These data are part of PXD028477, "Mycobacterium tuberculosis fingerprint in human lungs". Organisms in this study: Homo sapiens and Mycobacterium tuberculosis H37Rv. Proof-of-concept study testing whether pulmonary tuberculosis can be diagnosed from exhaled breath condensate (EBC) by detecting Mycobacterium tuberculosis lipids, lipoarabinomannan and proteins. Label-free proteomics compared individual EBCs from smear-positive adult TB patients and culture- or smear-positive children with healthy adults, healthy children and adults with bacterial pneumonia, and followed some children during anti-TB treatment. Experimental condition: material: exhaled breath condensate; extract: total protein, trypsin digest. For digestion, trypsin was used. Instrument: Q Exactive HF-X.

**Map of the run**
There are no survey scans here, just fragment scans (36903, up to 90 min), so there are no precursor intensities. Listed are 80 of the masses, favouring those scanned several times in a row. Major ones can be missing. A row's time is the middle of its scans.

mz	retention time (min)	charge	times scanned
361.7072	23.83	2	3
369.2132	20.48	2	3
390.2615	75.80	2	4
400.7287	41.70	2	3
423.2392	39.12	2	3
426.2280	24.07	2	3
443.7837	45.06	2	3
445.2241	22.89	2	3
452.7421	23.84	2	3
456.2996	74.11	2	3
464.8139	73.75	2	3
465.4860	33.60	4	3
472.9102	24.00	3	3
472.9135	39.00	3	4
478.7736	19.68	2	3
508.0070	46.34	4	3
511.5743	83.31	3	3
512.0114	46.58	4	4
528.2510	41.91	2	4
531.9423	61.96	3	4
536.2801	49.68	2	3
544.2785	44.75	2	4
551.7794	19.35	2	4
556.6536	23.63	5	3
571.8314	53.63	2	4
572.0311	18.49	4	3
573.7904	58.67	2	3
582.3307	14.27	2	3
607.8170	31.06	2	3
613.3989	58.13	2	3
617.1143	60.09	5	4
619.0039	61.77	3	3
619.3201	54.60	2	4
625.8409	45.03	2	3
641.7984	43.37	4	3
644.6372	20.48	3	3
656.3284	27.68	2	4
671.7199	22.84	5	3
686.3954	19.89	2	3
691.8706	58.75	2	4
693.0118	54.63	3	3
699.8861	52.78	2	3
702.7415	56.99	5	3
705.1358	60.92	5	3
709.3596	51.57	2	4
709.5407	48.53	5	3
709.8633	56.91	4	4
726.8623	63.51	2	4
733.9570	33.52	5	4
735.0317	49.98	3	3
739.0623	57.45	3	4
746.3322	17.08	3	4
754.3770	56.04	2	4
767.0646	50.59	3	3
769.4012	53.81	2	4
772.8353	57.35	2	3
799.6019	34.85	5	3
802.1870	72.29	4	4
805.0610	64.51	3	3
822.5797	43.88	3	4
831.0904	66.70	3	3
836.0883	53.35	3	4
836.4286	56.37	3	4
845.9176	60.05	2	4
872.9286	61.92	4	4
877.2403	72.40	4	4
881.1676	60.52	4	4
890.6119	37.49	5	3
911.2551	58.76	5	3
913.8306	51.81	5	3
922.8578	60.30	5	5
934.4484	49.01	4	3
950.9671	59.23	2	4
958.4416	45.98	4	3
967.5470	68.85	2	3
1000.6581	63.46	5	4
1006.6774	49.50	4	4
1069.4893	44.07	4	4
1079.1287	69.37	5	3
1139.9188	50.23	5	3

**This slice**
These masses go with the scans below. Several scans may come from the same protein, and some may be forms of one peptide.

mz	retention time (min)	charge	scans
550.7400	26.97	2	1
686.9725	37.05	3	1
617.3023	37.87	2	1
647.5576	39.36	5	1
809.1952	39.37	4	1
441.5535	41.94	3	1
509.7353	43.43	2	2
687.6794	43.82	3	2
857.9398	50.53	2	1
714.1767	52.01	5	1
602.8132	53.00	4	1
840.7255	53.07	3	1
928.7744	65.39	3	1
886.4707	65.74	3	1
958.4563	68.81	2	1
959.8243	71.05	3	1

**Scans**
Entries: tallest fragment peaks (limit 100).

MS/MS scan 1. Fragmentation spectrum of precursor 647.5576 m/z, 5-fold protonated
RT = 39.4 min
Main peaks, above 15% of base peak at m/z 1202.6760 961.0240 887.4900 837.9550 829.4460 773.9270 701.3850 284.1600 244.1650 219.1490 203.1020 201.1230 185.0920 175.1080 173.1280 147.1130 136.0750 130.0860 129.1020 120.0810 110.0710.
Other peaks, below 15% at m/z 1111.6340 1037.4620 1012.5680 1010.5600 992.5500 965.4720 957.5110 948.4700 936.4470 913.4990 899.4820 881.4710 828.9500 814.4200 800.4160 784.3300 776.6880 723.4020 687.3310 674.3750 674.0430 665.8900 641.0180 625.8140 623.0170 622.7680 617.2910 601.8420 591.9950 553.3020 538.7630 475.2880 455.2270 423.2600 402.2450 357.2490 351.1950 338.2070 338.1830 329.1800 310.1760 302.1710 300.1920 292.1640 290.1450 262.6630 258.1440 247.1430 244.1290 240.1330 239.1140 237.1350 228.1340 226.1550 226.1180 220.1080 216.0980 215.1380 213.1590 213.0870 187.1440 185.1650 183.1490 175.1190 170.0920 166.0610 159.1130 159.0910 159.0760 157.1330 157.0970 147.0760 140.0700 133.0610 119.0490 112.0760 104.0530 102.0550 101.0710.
Ion assignments: y1 +K 147.1130; y4 +QTV 475.2880; y6 +PE 701.3850; y6++ 351.1950; y8 +YK 992.5500; y10 +PI 1202.6760; y10++ 601.8420; y11++ +K 665.8900; y12++ +D 723.4020; y13++ +T 773.9270; y14++ +Q 837.9550; y15++ +V 887.4900; y15+++ 591.9950; y16++ +F 961.0240; y16+++ 641.0180; y17++ +V 1010.5600; y17+++ 674.0430; b2 +TT 203.1020; b3 +V 302.1710; y1-H2O 129.1020; y1-NH3 130.0860; y14-H2O++ 828.9500; y14-NH3++ 829.4460; b2-H2O 185.0920; b3-H2O 284.1600; a2 175.1080; internal TV-CO 173.1280; internal VL-CO 185.1650; internal TV 201.1230; internal VL 213.1590; internal VF-CO 219.1490; internal KP 226.1550; internal VQ 228.1340; internal DK 244.1290; internal VF 247.1430; internal YK 292.1640; internal SLV 300.1920; internal VQT 329.1800; immonium Q 101.0710; immonium E 102.0550; immonium F 120.0810; immonium Y 136.0750; y17+++ M+1 674.3750
Best candidate: TTVLVKNEESLVFVQTDKPIYKPEQTVK
Chance of being right: 0.99
Next best: -

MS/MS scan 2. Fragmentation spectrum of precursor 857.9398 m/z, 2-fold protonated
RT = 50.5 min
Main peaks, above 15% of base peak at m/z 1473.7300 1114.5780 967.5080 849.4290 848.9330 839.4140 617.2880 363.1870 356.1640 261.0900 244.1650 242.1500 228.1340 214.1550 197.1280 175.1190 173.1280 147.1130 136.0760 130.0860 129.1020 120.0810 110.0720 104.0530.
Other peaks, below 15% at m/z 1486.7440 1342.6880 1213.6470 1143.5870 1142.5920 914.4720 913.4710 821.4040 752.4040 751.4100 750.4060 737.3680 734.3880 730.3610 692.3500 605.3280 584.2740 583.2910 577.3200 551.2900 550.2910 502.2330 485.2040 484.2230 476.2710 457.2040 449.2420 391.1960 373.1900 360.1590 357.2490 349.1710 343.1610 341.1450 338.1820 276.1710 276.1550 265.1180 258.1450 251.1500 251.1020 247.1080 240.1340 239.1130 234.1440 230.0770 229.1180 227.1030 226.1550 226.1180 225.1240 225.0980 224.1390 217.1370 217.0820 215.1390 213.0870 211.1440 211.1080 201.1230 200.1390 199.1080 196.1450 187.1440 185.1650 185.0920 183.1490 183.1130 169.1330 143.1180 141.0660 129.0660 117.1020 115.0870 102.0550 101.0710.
Ion assignments: y1 +K 147.1130; y2 +E 276.1550; y3 +S 363.1870; y4 +I 476.2710; y5 +T 577.3200; y6 +D 692.3500; y7 +F 839.4140; y8 +K 967.5080; y9 +F 1114.5780; y10 +V 1213.6470; y11 +E 1342.6880; y12 +M 1473.7300; y12++ 737.3680; b2 +QL 242.1500; b3 +M 373.1900; b4 +E 502.2330; y1-H2O 129.1020; y1-NH3 130.0860; y2-H2O 258.1450; y7-H2O 821.4040; b2-H2O 224.1390; b2-NH3 225.1240; b3-NH3 356.1640; b4-H2O 484.2230; b4-NH3 485.2040; b5-H2O 583.2910; b5-NH3 584.2740; b6-H2O 730.3610; a1 101.0710; a2 214.1550; prec-H2O++ 848.9330; prec-NH3++ 849.4290; internal IS-CO 173.1280; internal IS-H2O 183.1130; internal TI-CO 187.1440; internal TI-H2O 197.1280; internal IS 201.1230; internal EV-H2O 211.1080; internal TI 215.1390; internal DT 217.0820; internal EV 229.1180; internal ME 261.0900; internal FK 276.1710; internal MEV 360.1590; internal KFD 391.1960; immonium E 102.0550; immonium M 104.0530; immonium F 120.0810
Best candidate: QLMEVFKFDTISEK
Chance of being right: 0.99
Next best: -

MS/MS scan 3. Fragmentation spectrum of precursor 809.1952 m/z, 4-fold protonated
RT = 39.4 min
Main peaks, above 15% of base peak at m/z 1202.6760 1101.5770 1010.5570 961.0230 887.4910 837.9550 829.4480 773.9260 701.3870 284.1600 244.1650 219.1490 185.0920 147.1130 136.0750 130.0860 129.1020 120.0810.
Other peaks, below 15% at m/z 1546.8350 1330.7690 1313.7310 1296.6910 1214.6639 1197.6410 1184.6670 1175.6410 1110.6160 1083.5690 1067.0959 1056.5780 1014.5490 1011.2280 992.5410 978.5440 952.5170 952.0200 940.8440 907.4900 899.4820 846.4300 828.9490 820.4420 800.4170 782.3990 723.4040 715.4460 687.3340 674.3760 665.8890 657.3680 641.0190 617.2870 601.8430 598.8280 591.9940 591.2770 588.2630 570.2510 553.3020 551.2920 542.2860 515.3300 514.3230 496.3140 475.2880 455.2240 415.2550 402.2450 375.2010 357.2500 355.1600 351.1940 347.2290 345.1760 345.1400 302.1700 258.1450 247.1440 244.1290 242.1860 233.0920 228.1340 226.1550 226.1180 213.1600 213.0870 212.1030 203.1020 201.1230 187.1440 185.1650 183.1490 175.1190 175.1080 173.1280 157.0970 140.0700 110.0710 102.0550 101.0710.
Same neutral mass as scan 1, at another charge and at about the same time. Recurring here: scan 1's y12++, y13++, y14++, y15++, y15+++, y16++, y16+++ and y17++.
Ion assignments: y1 +K 147.1130; y3 +TV 347.2290; y4 +Q 475.2880; y6 +PE 701.3870; y6++ 351.1940; y8 +YK 992.5410; y10 +PI 1202.6760; y10++ 601.8430; y11 +K 1330.7690; y11++ 665.8890; y12++ +D 723.4040; y13 +T 1546.8350; y13++ 773.9260; y14++ +Q 837.9550; y15++ +V 887.4910; y15+++ 591.9940; y16++ +F 961.0230; y16+++ 641.0190; y17++ +V 1010.5570; y18++ +L 1067.0959; y19++ +S 1110.6160; y22++ +NEE 1296.6910; y23+++ +K 907.4900; y26+++ +VLV 1011.2280; b2 +TT 203.1020; b3 +V 302.1700; b4 +L 415.2550; b5 +V 514.3230; b9 1014.5490; b10 +S 1101.5770; b10++ 551.2920; b11 +L 1214.6639; b12 +V 1313.7310; b12++ 657.3680; y1-H2O 129.1020; y1-NH3 130.0860; y10-H2O 1184.6670; y14-H2O++ 828.9490; y14-NH3++ 829.4480; y16-H2O++ 952.0200; b2-H2O 185.0920; b3-H2O 284.1600; b5-H2O 496.3140; b10-H2O 1083.5690; b10-H2O++ 542.2860; b11-NH3 1197.6410; b11-H2O++ 598.8280; a2 175.1080; internal TV-CO 173.1280; internal VL-CO 185.1650; internal TV 201.1230; internal VL 213.1600; internal VF-CO 219.1490; internal KP 226.1550; internal VQ 228.1340; internal DK 244.1290; internal VF 247.1440; internal QTD 345.1400; internal TDK 345.1760; internal PEQ 355.1600; internal FVQ 375.2010; immonium Q 101.0710; immonium E 102.0550; immonium F 120.0810; immonium Y 136.0750; y16-H2O++ M+1 952.5170
Best candidate: TTVLVKNEESLVFVQTDKPIYKPEQTVK
Chance of being right: 0.99
Next best: -

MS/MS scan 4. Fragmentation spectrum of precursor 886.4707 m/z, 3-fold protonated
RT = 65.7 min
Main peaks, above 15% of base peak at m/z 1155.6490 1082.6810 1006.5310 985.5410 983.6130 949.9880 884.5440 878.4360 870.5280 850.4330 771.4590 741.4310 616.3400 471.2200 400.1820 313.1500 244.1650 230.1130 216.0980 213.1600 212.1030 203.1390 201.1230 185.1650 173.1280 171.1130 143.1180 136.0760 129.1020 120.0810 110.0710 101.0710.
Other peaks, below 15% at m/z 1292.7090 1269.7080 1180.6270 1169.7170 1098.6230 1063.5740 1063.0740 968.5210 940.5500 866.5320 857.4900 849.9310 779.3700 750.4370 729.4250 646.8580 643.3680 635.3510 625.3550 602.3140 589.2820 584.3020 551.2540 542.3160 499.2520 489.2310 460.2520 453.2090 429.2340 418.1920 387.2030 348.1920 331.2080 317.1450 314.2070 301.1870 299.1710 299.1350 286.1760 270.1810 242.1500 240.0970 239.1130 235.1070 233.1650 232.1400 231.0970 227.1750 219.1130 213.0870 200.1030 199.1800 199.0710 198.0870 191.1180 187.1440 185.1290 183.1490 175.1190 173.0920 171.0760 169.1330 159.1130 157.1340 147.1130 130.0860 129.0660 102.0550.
Ion assignments: y1 +R 175.1190; y2 +G 232.1400; y3 +V 331.2080; y4 +E 460.2520; y6 +GV 616.3400; y7 +I 729.4250; y8 +Q 857.4900; y9 +Q 985.5410; y10 +I 1098.6230; y11 +G 1155.6490; y12 +H 1292.7090; y12++ 646.8580; y15++ +YNE 849.9310; y17++ +SI 949.9880; y18++ +L 1006.5310; y19++ +L 1063.0740; b2 +GI 171.1130; b3 +Q 299.1710; y9-NH3 968.5210; b7-H2O 741.4310; a2 143.1180; internal IGV 270.1810; internal LLS 314.2070; internal SFL 348.1920; immonium Q 101.0710; immonium E 102.0550; immonium H 110.0710; immonium F 120.0810; immonium Y 136.0760; y15++ M+1 850.4330; y19++ M+1 1063.5740
Best candidate: GIQSFLLSIYNEHGIQQIGVEVGR
Chance of being right: 0.99
Next best: -

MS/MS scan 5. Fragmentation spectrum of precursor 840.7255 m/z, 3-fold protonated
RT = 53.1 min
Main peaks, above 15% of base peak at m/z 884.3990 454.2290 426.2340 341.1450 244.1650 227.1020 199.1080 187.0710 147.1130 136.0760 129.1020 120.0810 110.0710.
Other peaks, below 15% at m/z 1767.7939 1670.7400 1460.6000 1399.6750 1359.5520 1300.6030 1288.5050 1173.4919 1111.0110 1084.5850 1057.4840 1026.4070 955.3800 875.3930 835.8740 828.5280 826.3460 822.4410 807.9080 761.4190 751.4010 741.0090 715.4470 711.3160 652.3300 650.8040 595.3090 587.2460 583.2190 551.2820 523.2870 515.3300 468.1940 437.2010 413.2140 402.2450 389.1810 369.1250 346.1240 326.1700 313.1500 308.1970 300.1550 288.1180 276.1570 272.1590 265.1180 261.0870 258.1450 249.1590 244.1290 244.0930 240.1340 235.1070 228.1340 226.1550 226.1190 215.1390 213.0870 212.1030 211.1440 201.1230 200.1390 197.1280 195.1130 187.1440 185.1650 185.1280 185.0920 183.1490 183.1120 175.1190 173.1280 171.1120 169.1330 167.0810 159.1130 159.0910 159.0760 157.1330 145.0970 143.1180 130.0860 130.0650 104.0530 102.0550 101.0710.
Ion assignments: y1 +K 147.1130; y2 +C(+119.00) 369.1250; y3 +V 468.1940; y4 +D 583.2190; y5 +K 711.3160; y6 +D 826.3460; y7 +E 955.3800; y9 +FA 1173.4919; y9++ 587.2460; y10 +D 1288.5050; y11 +A 1359.5520; y12 +T 1460.6000; y14 +PL 1670.7400; y14++ 835.8740; y15 +P 1767.7939; y15++ 884.3990; y19++ 1111.0110; y19+++ 741.0090; b2 +DA 187.0710; b3 +I 300.1550; y1-H2O 129.1020; y1-NH3 130.0860; y15-H2O++ 875.3930; a2 159.0760; a3 272.1590; internal TAD 288.1180; internal LPP 308.1970; internal PEN 341.1450; internal IPEN 454.2290; internal PENLP 551.2820; internal PPLTAD 595.3090; immonium E 102.0550; immonium F 120.0810
Best candidate: DAIPENLPPLTADFAEDKDVC(+119.00)K
Chance of being right: 0.90
Next best: -

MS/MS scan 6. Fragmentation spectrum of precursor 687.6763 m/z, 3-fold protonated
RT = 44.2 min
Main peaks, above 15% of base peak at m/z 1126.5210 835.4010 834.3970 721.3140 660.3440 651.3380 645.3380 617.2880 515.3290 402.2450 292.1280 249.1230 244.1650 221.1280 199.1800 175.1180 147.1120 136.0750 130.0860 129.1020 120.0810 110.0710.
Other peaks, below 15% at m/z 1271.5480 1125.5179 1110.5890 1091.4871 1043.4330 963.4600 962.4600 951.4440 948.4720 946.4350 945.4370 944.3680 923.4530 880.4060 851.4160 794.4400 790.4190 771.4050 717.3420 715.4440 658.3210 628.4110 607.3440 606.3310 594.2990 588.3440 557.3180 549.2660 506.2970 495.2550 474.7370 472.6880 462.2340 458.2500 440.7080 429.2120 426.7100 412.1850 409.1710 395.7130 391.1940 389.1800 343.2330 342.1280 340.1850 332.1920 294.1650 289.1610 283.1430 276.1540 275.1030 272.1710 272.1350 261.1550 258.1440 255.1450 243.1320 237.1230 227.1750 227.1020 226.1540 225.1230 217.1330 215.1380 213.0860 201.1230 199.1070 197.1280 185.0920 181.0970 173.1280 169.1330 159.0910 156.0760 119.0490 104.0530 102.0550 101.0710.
Ion assignments: y1 +K 147.1120; y2 +N 261.1550; y3 +A 332.1920; y4 +Y 495.2550; y5 +Y 658.3210; y6 +L 771.4050; y9 +PEL 1110.5890; b2 +RH 294.1650; b5 +P(+15.99)YF 717.3420; b6 +Y 880.4060; b6++ 440.7080; b7 +A 951.4440; y1-H2O 129.1020; y1-NH3 130.0860; b2-H2O 276.1540; a7 923.4530; immonium E 102.0550; immonium H 110.0710; immonium F 120.0810; immonium Y 136.0750
Best candidate: RHP(+15.99)YFYAPELLYYANK
Chance of being right: 0.65
Next best: RH(+15.99)PYFYAPELLYYANK (prob. 0.05)
Localization is not certain.

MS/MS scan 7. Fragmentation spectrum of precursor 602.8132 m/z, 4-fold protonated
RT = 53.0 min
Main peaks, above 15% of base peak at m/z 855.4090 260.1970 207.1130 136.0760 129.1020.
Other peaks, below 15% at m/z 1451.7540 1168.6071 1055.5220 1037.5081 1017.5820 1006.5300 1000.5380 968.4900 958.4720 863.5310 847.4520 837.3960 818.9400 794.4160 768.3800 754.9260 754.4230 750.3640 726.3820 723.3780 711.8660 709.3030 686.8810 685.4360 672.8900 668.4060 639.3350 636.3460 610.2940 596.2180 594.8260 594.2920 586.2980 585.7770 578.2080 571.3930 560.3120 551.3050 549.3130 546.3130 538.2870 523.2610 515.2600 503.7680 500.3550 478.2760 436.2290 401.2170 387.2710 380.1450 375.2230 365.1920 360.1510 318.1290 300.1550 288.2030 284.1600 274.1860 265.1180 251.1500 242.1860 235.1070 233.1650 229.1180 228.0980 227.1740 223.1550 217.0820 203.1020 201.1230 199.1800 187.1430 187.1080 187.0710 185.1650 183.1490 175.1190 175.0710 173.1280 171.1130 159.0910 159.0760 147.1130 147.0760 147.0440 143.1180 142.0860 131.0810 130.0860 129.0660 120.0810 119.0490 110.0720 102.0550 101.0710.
Ion assignments: y1 +K 147.1130; y2 +L 260.1970; y3 +D 375.2230; y4 +Y 538.2870; y5 +T 639.3350; y6 +E 768.3800; y7 +S 855.4090; y8 +I 968.4900; y9 +S 1055.5220; y10 +L 1168.6071; y12 +PK(+58.01) 1451.7540; y12++ 726.3820; y17++ 1000.5380; b2 +YA 235.1070; y1-H2O 129.1020; y1-NH3 130.0860; y2-H2O 242.1860; y6-H2O 750.3640; y7-H2O 837.3960; b10-NH3 1037.5081; b13-H2O++ 711.8660; a2 207.1130; internal AS-CO 131.0810; internal SS-CO 147.0760; internal AS 159.0760; internal LS-CO 173.1280; internal SS 175.0710; internal LS 201.1230; internal SE 217.0820; internal LH-CO 223.1550; internal DL 229.1180; internal LH 251.1500; internal TY 265.1180; internal PK(+58.01) 284.1600; internal SET 318.1290; internal SSAN 360.1510; internal NLH 365.1920; internal TYD 380.1450; internal ANLH 436.2290; internal NLHL 478.2760; immonium E 102.0550; immonium H 110.0720; immonium Y 136.0760
Best candidate: YASSANLHLPK(+58.01)LSISETYDLK
Chance of being right: 0.75
Next best: -

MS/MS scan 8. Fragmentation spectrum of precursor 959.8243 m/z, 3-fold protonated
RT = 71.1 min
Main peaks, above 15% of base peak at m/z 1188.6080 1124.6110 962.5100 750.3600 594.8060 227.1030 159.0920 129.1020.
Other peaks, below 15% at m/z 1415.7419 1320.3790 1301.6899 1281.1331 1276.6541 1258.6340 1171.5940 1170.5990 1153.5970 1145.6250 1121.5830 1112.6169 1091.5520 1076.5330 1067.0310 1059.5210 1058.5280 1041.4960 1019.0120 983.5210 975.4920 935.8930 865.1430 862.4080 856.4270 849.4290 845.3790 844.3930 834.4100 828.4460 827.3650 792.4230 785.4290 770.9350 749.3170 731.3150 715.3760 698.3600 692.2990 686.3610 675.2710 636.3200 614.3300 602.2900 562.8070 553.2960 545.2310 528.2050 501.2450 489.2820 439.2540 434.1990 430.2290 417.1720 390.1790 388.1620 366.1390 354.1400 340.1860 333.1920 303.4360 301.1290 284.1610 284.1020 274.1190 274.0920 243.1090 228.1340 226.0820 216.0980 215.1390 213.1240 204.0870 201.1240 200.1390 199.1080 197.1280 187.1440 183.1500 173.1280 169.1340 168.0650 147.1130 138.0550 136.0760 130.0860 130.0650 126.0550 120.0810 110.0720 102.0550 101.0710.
Ion assignments: y1 +K 147.1130; y2 +W 333.1920; y4 +GV 489.2820; y5 +M(+15.99) 636.3200; y6 +N 750.3600; y7 +V 849.4290; y8 +L 962.5100; y9 +E 1091.5520; y10 +P 1188.6080; y10++ 594.8060; y11 +I 1301.6899; y12 +N 1415.7419; b4 417.1720; b5 +Q 545.2310; b6 +F 692.2990; b7 +G 749.3170; b8 +I 862.4080; b9 +L 975.4920; b10 +T 1076.5330; b12 +LS 1276.6541; y1-H2O 129.1020; y1-NH3 130.0860; y6-CH4SO 686.3610; y7-CH4SO 785.4290; y10-CH4SO 1124.6110; y10-H2O 1170.5990; y10-CH4SO++ 562.8070; b5-NH3 528.2050; b6-NH3 675.2710; b7-H2O 731.3150; b8-H2O 844.3930; b8-NH3 845.3790; b10-H2O 1058.5280; b10-NH3 1059.5210; b12-H2O 1258.6340; a8 834.4100; internal LS-CO 173.1280; internal LT-CO 187.1440; internal LT-H2O 197.1280; internal PE-CO 199.1080; internal NI-CO 200.1390; internal LS 201.1240; internal LT 215.1390; internal SQ 216.0980; internal PE 227.1030; internal NI 228.1340; internal QN 243.1090; internal SW 274.1190; internal WN 301.1290; internal IPE 340.1860; internal SWN 388.1620; internal NQF 390.1790; internal PELV 439.2540; internal LSWN 501.2450; internal PELVN 553.2960; immonium Q 101.0710; immonium E 102.0550; immonium F 120.0810; immonium W 159.0920; y10-H2O M+1 1171.5940
Best candidate: SSQNQFGILTLSWNIPELVNM(+15.99)GVWK
Chance of being right: 0.99
Next best: -

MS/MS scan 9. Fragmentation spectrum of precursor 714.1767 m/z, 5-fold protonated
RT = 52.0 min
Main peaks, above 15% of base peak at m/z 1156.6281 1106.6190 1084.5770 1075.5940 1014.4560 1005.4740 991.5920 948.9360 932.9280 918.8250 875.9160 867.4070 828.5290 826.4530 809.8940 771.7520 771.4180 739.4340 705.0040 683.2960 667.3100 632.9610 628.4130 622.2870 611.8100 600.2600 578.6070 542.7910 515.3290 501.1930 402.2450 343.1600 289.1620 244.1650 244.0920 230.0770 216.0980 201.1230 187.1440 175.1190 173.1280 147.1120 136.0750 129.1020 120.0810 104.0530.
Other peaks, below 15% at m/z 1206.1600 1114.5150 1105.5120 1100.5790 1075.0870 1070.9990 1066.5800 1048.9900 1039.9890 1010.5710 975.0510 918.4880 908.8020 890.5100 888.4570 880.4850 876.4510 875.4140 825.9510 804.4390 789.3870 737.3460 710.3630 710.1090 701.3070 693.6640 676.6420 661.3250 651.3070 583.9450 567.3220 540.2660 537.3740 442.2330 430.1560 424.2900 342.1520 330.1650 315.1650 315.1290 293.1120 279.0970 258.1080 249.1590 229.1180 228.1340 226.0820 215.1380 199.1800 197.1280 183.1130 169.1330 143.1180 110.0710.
Ion assignments: y1 +K 147.1120; y7 789.3870; y8 +V 888.4570; y10 +PV 1084.5770; y10++ 542.7910; y15++ 825.9510; y18++ +GLK 975.0510; y19++ +A 1010.5710; y20++ +E 1075.0870; y21++ +Y 1156.6281; y21+++ 771.4180; y22++ +V 1206.1600; y22+++ 804.4390; y26+++ 918.4880; b2 +NE 244.0920; b3 +A 315.1290; b4 +D 430.1560; b5 +A 501.1930; b6 +V 600.2600; b7 +T 701.3070; y1-H2O 129.1020; b2-H2O 226.0820; b7-H2O 683.2960; a2 216.0980; internal GGL 228.1340; internal DGG 230.0770; internal ADA 258.1080; internal TLD 330.1650; internal LDGG 343.1600; internal KPVV 424.2900; internal PNNLK 567.3220; immonium H 110.0710; immonium F 120.0810; immonium Y 136.0750; y21+++ M+1 771.7520; y15++ M+1 826.4530; y26+++ M+1 918.8250; y20++ M+1 1075.5940
Best candidate: NEADAVTLDGGLVYEAGLKPNNLKPVVAEFHGTK
Chance of being right: 0.99
Next best: -

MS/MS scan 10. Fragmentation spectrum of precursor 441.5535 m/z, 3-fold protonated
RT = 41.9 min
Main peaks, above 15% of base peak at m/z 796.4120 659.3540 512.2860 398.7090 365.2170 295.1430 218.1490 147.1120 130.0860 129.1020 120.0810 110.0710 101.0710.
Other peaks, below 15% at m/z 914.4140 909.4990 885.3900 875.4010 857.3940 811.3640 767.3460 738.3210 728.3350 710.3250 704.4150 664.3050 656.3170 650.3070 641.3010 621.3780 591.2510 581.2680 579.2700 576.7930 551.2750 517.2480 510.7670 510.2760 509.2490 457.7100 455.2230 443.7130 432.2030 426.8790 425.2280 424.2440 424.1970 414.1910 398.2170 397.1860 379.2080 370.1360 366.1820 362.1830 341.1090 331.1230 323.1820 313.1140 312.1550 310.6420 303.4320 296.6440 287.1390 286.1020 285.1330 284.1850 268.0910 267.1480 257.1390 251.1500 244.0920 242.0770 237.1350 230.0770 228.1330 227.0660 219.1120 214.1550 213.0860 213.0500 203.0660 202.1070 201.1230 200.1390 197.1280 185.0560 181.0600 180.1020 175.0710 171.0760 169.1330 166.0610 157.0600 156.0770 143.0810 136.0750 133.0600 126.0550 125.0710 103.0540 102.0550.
Ion assignments: y1 +K 147.1120; y2 +A 218.1490; y3 +F 365.2170; y4 +F 512.2860; y5 +F 659.3540; y6 +H 796.4120; y6++ 398.7090; y7 +I 909.4990; y9++ +DQ 576.7930; b2 +TS(-18.01) 171.0760; b3 +D 286.1020; b6 +QIH 664.3050; b7 +F 811.3640; y1-H2O 129.1020; y1-NH3 130.0860; y2-H2O 200.1390; y2-NH3 201.1230; y8-NH3++ 510.7670; b3-H2O 268.0910; b7-H2O++ 397.1860; a2 143.0810; internal S(-18.01)D-CO 157.0600; internal S(-18.01)D 185.0560; internal FA 219.1120; internal DQ 244.0920; internal IH 251.1500; internal HF-CO 257.1390; internal FF-CO 267.1480; internal HF 285.1330; internal FF 295.1430; internal S(-18.01)DQ 313.1140; internal FFA 366.1820; internal QIH 379.2080; internal IHF 398.2170; internal HFF 432.2030; internal HFFF 579.2700; immonium Q 101.0710; immonium H 110.0710; immonium F 120.0810
Best candidate: TS(-18.01)DQIHFFFAK
Chance of being right: 0.45
Next best: T(-18.01)SDQIHFFFAK (prob. 0.40)
Localization is not certain.

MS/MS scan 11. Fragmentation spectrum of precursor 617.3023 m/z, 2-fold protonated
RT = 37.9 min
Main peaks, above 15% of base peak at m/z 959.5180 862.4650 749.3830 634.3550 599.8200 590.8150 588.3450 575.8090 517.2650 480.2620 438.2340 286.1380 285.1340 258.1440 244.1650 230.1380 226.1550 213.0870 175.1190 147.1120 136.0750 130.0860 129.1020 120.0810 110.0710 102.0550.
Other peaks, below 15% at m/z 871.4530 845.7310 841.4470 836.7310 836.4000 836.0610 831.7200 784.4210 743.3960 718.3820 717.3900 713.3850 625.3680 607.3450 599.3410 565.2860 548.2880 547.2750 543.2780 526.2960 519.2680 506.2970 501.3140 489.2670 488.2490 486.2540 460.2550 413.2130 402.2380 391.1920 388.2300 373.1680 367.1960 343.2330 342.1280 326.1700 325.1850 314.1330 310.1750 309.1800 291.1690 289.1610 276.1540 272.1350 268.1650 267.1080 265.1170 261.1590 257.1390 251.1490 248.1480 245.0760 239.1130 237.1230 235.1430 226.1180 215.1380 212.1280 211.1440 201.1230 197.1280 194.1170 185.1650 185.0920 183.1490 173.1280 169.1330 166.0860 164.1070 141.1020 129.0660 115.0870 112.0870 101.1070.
Ion assignments: no assignments
Best candidate: no peptide assigned

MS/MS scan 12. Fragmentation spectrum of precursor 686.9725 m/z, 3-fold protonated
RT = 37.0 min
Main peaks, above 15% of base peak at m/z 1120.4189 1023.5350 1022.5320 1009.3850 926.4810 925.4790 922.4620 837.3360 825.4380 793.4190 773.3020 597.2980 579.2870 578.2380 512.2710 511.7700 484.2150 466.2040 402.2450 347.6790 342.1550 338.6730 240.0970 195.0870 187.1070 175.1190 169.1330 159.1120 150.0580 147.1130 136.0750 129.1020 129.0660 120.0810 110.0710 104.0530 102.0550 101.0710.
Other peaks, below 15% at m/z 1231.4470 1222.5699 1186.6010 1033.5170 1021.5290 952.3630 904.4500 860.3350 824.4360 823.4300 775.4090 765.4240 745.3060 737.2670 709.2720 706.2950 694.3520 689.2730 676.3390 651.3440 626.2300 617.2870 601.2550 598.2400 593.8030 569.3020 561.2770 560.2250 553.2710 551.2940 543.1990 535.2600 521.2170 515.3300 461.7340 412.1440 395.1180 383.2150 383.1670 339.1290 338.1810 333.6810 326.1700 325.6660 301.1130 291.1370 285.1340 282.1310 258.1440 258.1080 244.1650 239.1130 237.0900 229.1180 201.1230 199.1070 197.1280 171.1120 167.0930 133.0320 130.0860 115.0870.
Ion assignments: y1 +M 150.0580; y2 +S 237.0900; y4 +HF 521.2170; y5 +G 578.2380; y6 +Q 706.2950; y7 +M 837.3360; y8 +D 952.3630; y9 +G 1009.3850; b4 383.1670; b5 +T 484.2150; b6 +L 597.2980; b7 +P 694.3520; b7++ 347.6790; b8 +V 793.4190; b9 +E 922.4620; b9++ 461.7340; b12 +QGD 1222.5699; y5-H2O 560.2250; y6-NH3 689.2730; y10-NH3 1120.4189; b5-H2O 466.2040; b6-H2O 579.2870; b7-H2O 676.3390; b7-H2O++ 338.6730; b8-H2O 775.4090; b9-H2O 904.4500; a6 569.3020; a8 765.4240; internal GH-CO 167.0930; internal PV-CO 169.1330; internal GH 195.0870; internal PV 197.1280; internal VE-CO 201.1230; internal VE 229.1180; internal TH 239.1130; internal EQ-H2O 240.0970; internal EQ 258.1080; internal HF 285.1340; internal QGD 301.1130; internal PVE 326.1700; internal GHF 342.1550; immonium Q 101.0710; immonium E 102.0550; immonium M 104.0530; immonium H 110.0710; immonium F 120.0810
Best candidate: SGTHTLPVEQGDMQGHFSM
Chance of being right: 0.99
Next best: -

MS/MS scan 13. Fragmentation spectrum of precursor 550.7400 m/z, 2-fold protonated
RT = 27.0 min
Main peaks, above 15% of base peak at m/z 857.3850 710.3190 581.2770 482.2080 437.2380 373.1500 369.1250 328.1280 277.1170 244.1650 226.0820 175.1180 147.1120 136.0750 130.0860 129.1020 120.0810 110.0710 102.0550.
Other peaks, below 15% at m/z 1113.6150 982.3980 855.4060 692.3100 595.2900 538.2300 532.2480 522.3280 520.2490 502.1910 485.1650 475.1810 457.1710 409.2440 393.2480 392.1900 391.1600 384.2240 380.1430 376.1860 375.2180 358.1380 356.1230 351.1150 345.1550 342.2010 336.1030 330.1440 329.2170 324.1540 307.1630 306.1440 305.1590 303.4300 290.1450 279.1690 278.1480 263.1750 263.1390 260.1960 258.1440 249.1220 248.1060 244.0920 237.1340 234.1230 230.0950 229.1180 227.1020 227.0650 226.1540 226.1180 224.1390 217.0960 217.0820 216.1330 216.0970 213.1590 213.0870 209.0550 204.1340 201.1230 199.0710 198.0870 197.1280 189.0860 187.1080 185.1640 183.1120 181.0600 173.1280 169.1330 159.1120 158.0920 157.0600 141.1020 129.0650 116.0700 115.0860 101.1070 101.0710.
Ion assignments: y1 +K 147.1120; y2 +C(+119.00) 369.1250; y3 +L 482.2080; y4 +V 581.2770; y5 +E 710.3190; y6 +F 857.3850; b2 +EN 244.0920; b3 +F 391.1600; y1-H2O 129.1020; y1-NH3 130.0860; y2-H2O 351.1150; y5-H2O 692.3100; b2-H2O 226.0820; b2-NH3 227.0650; b3-H2O 373.1500; b4-H2O 502.1910; a1 102.0550; a2 216.0970; internal VL-CO 185.1640; internal EV-CO 201.1230; internal VL 213.1590; internal EV 229.1180; internal FE-CO 249.1220; internal FE 277.1170; internal LC(+119.00) 336.1030; internal EVL 342.2010; internal FEV 376.1860; immonium K 101.1070; immonium F 120.0810
Best candidate: ENFEVLC(+119.00)K
Chance of being right: 0.90
Next best: -

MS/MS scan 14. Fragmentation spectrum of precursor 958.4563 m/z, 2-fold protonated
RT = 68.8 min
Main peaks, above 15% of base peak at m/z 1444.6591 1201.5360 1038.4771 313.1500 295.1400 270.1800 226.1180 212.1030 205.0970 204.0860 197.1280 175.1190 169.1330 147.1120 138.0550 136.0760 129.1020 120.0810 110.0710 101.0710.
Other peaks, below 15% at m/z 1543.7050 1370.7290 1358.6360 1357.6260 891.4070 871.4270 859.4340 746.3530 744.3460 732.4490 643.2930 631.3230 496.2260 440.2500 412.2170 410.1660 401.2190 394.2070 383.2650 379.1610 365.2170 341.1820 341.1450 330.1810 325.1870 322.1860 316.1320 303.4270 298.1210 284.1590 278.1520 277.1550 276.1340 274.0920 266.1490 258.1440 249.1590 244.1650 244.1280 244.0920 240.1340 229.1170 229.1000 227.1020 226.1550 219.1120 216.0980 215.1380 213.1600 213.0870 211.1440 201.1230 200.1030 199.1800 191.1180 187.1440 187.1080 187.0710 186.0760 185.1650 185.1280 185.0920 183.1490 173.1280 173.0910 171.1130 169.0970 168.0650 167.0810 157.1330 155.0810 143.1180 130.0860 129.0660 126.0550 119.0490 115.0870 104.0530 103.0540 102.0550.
Ion assignments: y1 +K 147.1120; y2 +M 278.1520; y4 +SM 496.2260; y5 +F 643.2930; y6 +T 744.3460; y7 +F 891.4070; y8 +F 1038.4771; y9 +Y 1201.5360; y11 +GV 1357.6260; y12 +S 1444.6591; b2 +FG 205.0970; b3 +A 276.1340; y1-H2O 129.1020; y1-NH3 130.0860; internal GAP 226.1180; internal VSG 244.1280; internal PVS-H2O 266.1490; internal PVS 284.1590; internal GAPV 325.1870; internal PVSG 341.1820; internal PVSGV 440.2500; immonium M 104.0530; immonium F 120.0810; immonium Y 136.0760; y11 M+1 1358.6360
Best candidate: FGAPVSGVYFFTFSMMK
Chance of being right: 0.99
Next best: -

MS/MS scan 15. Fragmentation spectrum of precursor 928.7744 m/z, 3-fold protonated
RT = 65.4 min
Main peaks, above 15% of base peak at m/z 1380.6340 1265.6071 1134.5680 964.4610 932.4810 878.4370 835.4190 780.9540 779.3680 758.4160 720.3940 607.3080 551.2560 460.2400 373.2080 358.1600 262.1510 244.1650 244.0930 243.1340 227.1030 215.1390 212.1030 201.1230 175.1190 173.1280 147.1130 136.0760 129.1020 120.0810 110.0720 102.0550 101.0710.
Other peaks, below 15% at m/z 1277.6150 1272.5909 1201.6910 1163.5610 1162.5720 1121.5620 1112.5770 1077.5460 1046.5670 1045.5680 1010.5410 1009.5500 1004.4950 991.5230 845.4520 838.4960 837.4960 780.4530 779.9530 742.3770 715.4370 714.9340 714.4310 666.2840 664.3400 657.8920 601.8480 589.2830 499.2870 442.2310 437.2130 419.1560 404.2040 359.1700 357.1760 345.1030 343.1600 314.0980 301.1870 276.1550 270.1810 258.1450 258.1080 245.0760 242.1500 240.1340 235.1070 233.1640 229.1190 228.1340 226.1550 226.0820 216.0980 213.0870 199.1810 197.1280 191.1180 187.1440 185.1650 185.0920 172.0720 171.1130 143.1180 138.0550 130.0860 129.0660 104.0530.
Ion assignments: y1 +K 147.1130; y2 +E 276.1550; y3 +P 373.2080; y4 +S 460.2400; y5 +F 607.3080; y6 +L 720.3940; y7 +D 835.4190; y8 +E 964.4610; y9 +L 1077.5460; y10 +G 1134.5680; y11 +M 1265.6071; y12 +D 1380.6340; b2 +IE 243.1340; b3 +D 358.1600; b10 1163.5610; y1-H2O 129.1020; y1-NH3 130.0860; y2-H2O 258.1450; y4-H2O 442.2310; a2 215.1390; internal LQD 357.1760; internal KEQL 499.2870; immonium Q 101.0710; immonium E 102.0550; immonium M 104.0530; immonium F 120.0810
Best candidate: IEDSFSVKEQLQDMGLEDLFSPEK
Chance of being right: 0.90
Next best: -

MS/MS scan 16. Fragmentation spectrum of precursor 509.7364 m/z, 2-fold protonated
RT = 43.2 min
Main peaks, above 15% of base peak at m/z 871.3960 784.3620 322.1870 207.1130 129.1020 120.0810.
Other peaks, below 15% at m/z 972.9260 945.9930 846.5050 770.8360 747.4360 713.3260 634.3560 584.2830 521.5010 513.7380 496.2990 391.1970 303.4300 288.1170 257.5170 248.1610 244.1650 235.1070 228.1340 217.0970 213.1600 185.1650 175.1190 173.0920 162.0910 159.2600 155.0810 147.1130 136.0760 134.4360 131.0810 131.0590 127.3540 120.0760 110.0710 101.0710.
Ion assignments: y1 +R 175.1190; y2 +F 322.1870; y4 +FD 584.2830; y5 +E 713.3260; y6 +A 784.3620; y7 +S 871.3960; b2 +FS 235.1070; b2-H2O 217.0970; a2 207.1130; internal SAE 288.1170; immonium F 120.0810
Best candidate: FSAEFDFR
Chance of being right: 0.99
Next best: -

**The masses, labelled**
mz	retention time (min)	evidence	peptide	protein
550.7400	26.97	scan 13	ENFEVLC(+119.00)K	-
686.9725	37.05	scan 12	SGTHTLPVEQGDMQGHFSM	-
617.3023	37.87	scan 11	not assigned	-
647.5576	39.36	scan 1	TTVLVKNEESLVFVQTDKPIYKPEQTVK	-
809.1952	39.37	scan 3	TTVLVKNEESLVFVQTDKPIYKPEQTVK	-
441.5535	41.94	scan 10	TS(-18.01)DQIHFFFAK (site uncertain)	SERPINC1
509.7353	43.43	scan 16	FSAEFDFR	-
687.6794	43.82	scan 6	RHP(+15.99)YFYAPELLYYANK (uncertain)	-
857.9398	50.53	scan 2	QLMEVFKFDTISEK	SERPINC1
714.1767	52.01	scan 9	NEADAVTLDGGLVYEAGLKPNNLKPVVAEFHGTK	-
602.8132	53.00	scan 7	YASSANLHLPK(+58.01)LSISETYDLK (uncertain)	-
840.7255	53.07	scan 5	DAIPENLPPLTADFAEDKDVC(+119.00)K	-
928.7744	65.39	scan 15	IEDSFSVKEQLQDMGLEDLFSPEK	-
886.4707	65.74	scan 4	GIQSFLLSIYNEHGIQQIGVEVGR	-
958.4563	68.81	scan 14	FGAPVSGVYFFTFSMMK	C1QTNF3
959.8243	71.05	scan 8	SSQNQFGILTLSWNIPELVNM(+15.99)GVWK	-

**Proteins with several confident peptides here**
- Scans 2 and 10: 2 peptides of Antithrombin-III (SERPINC1, P01008). These scans cover residues 133-157 of its 464 residues.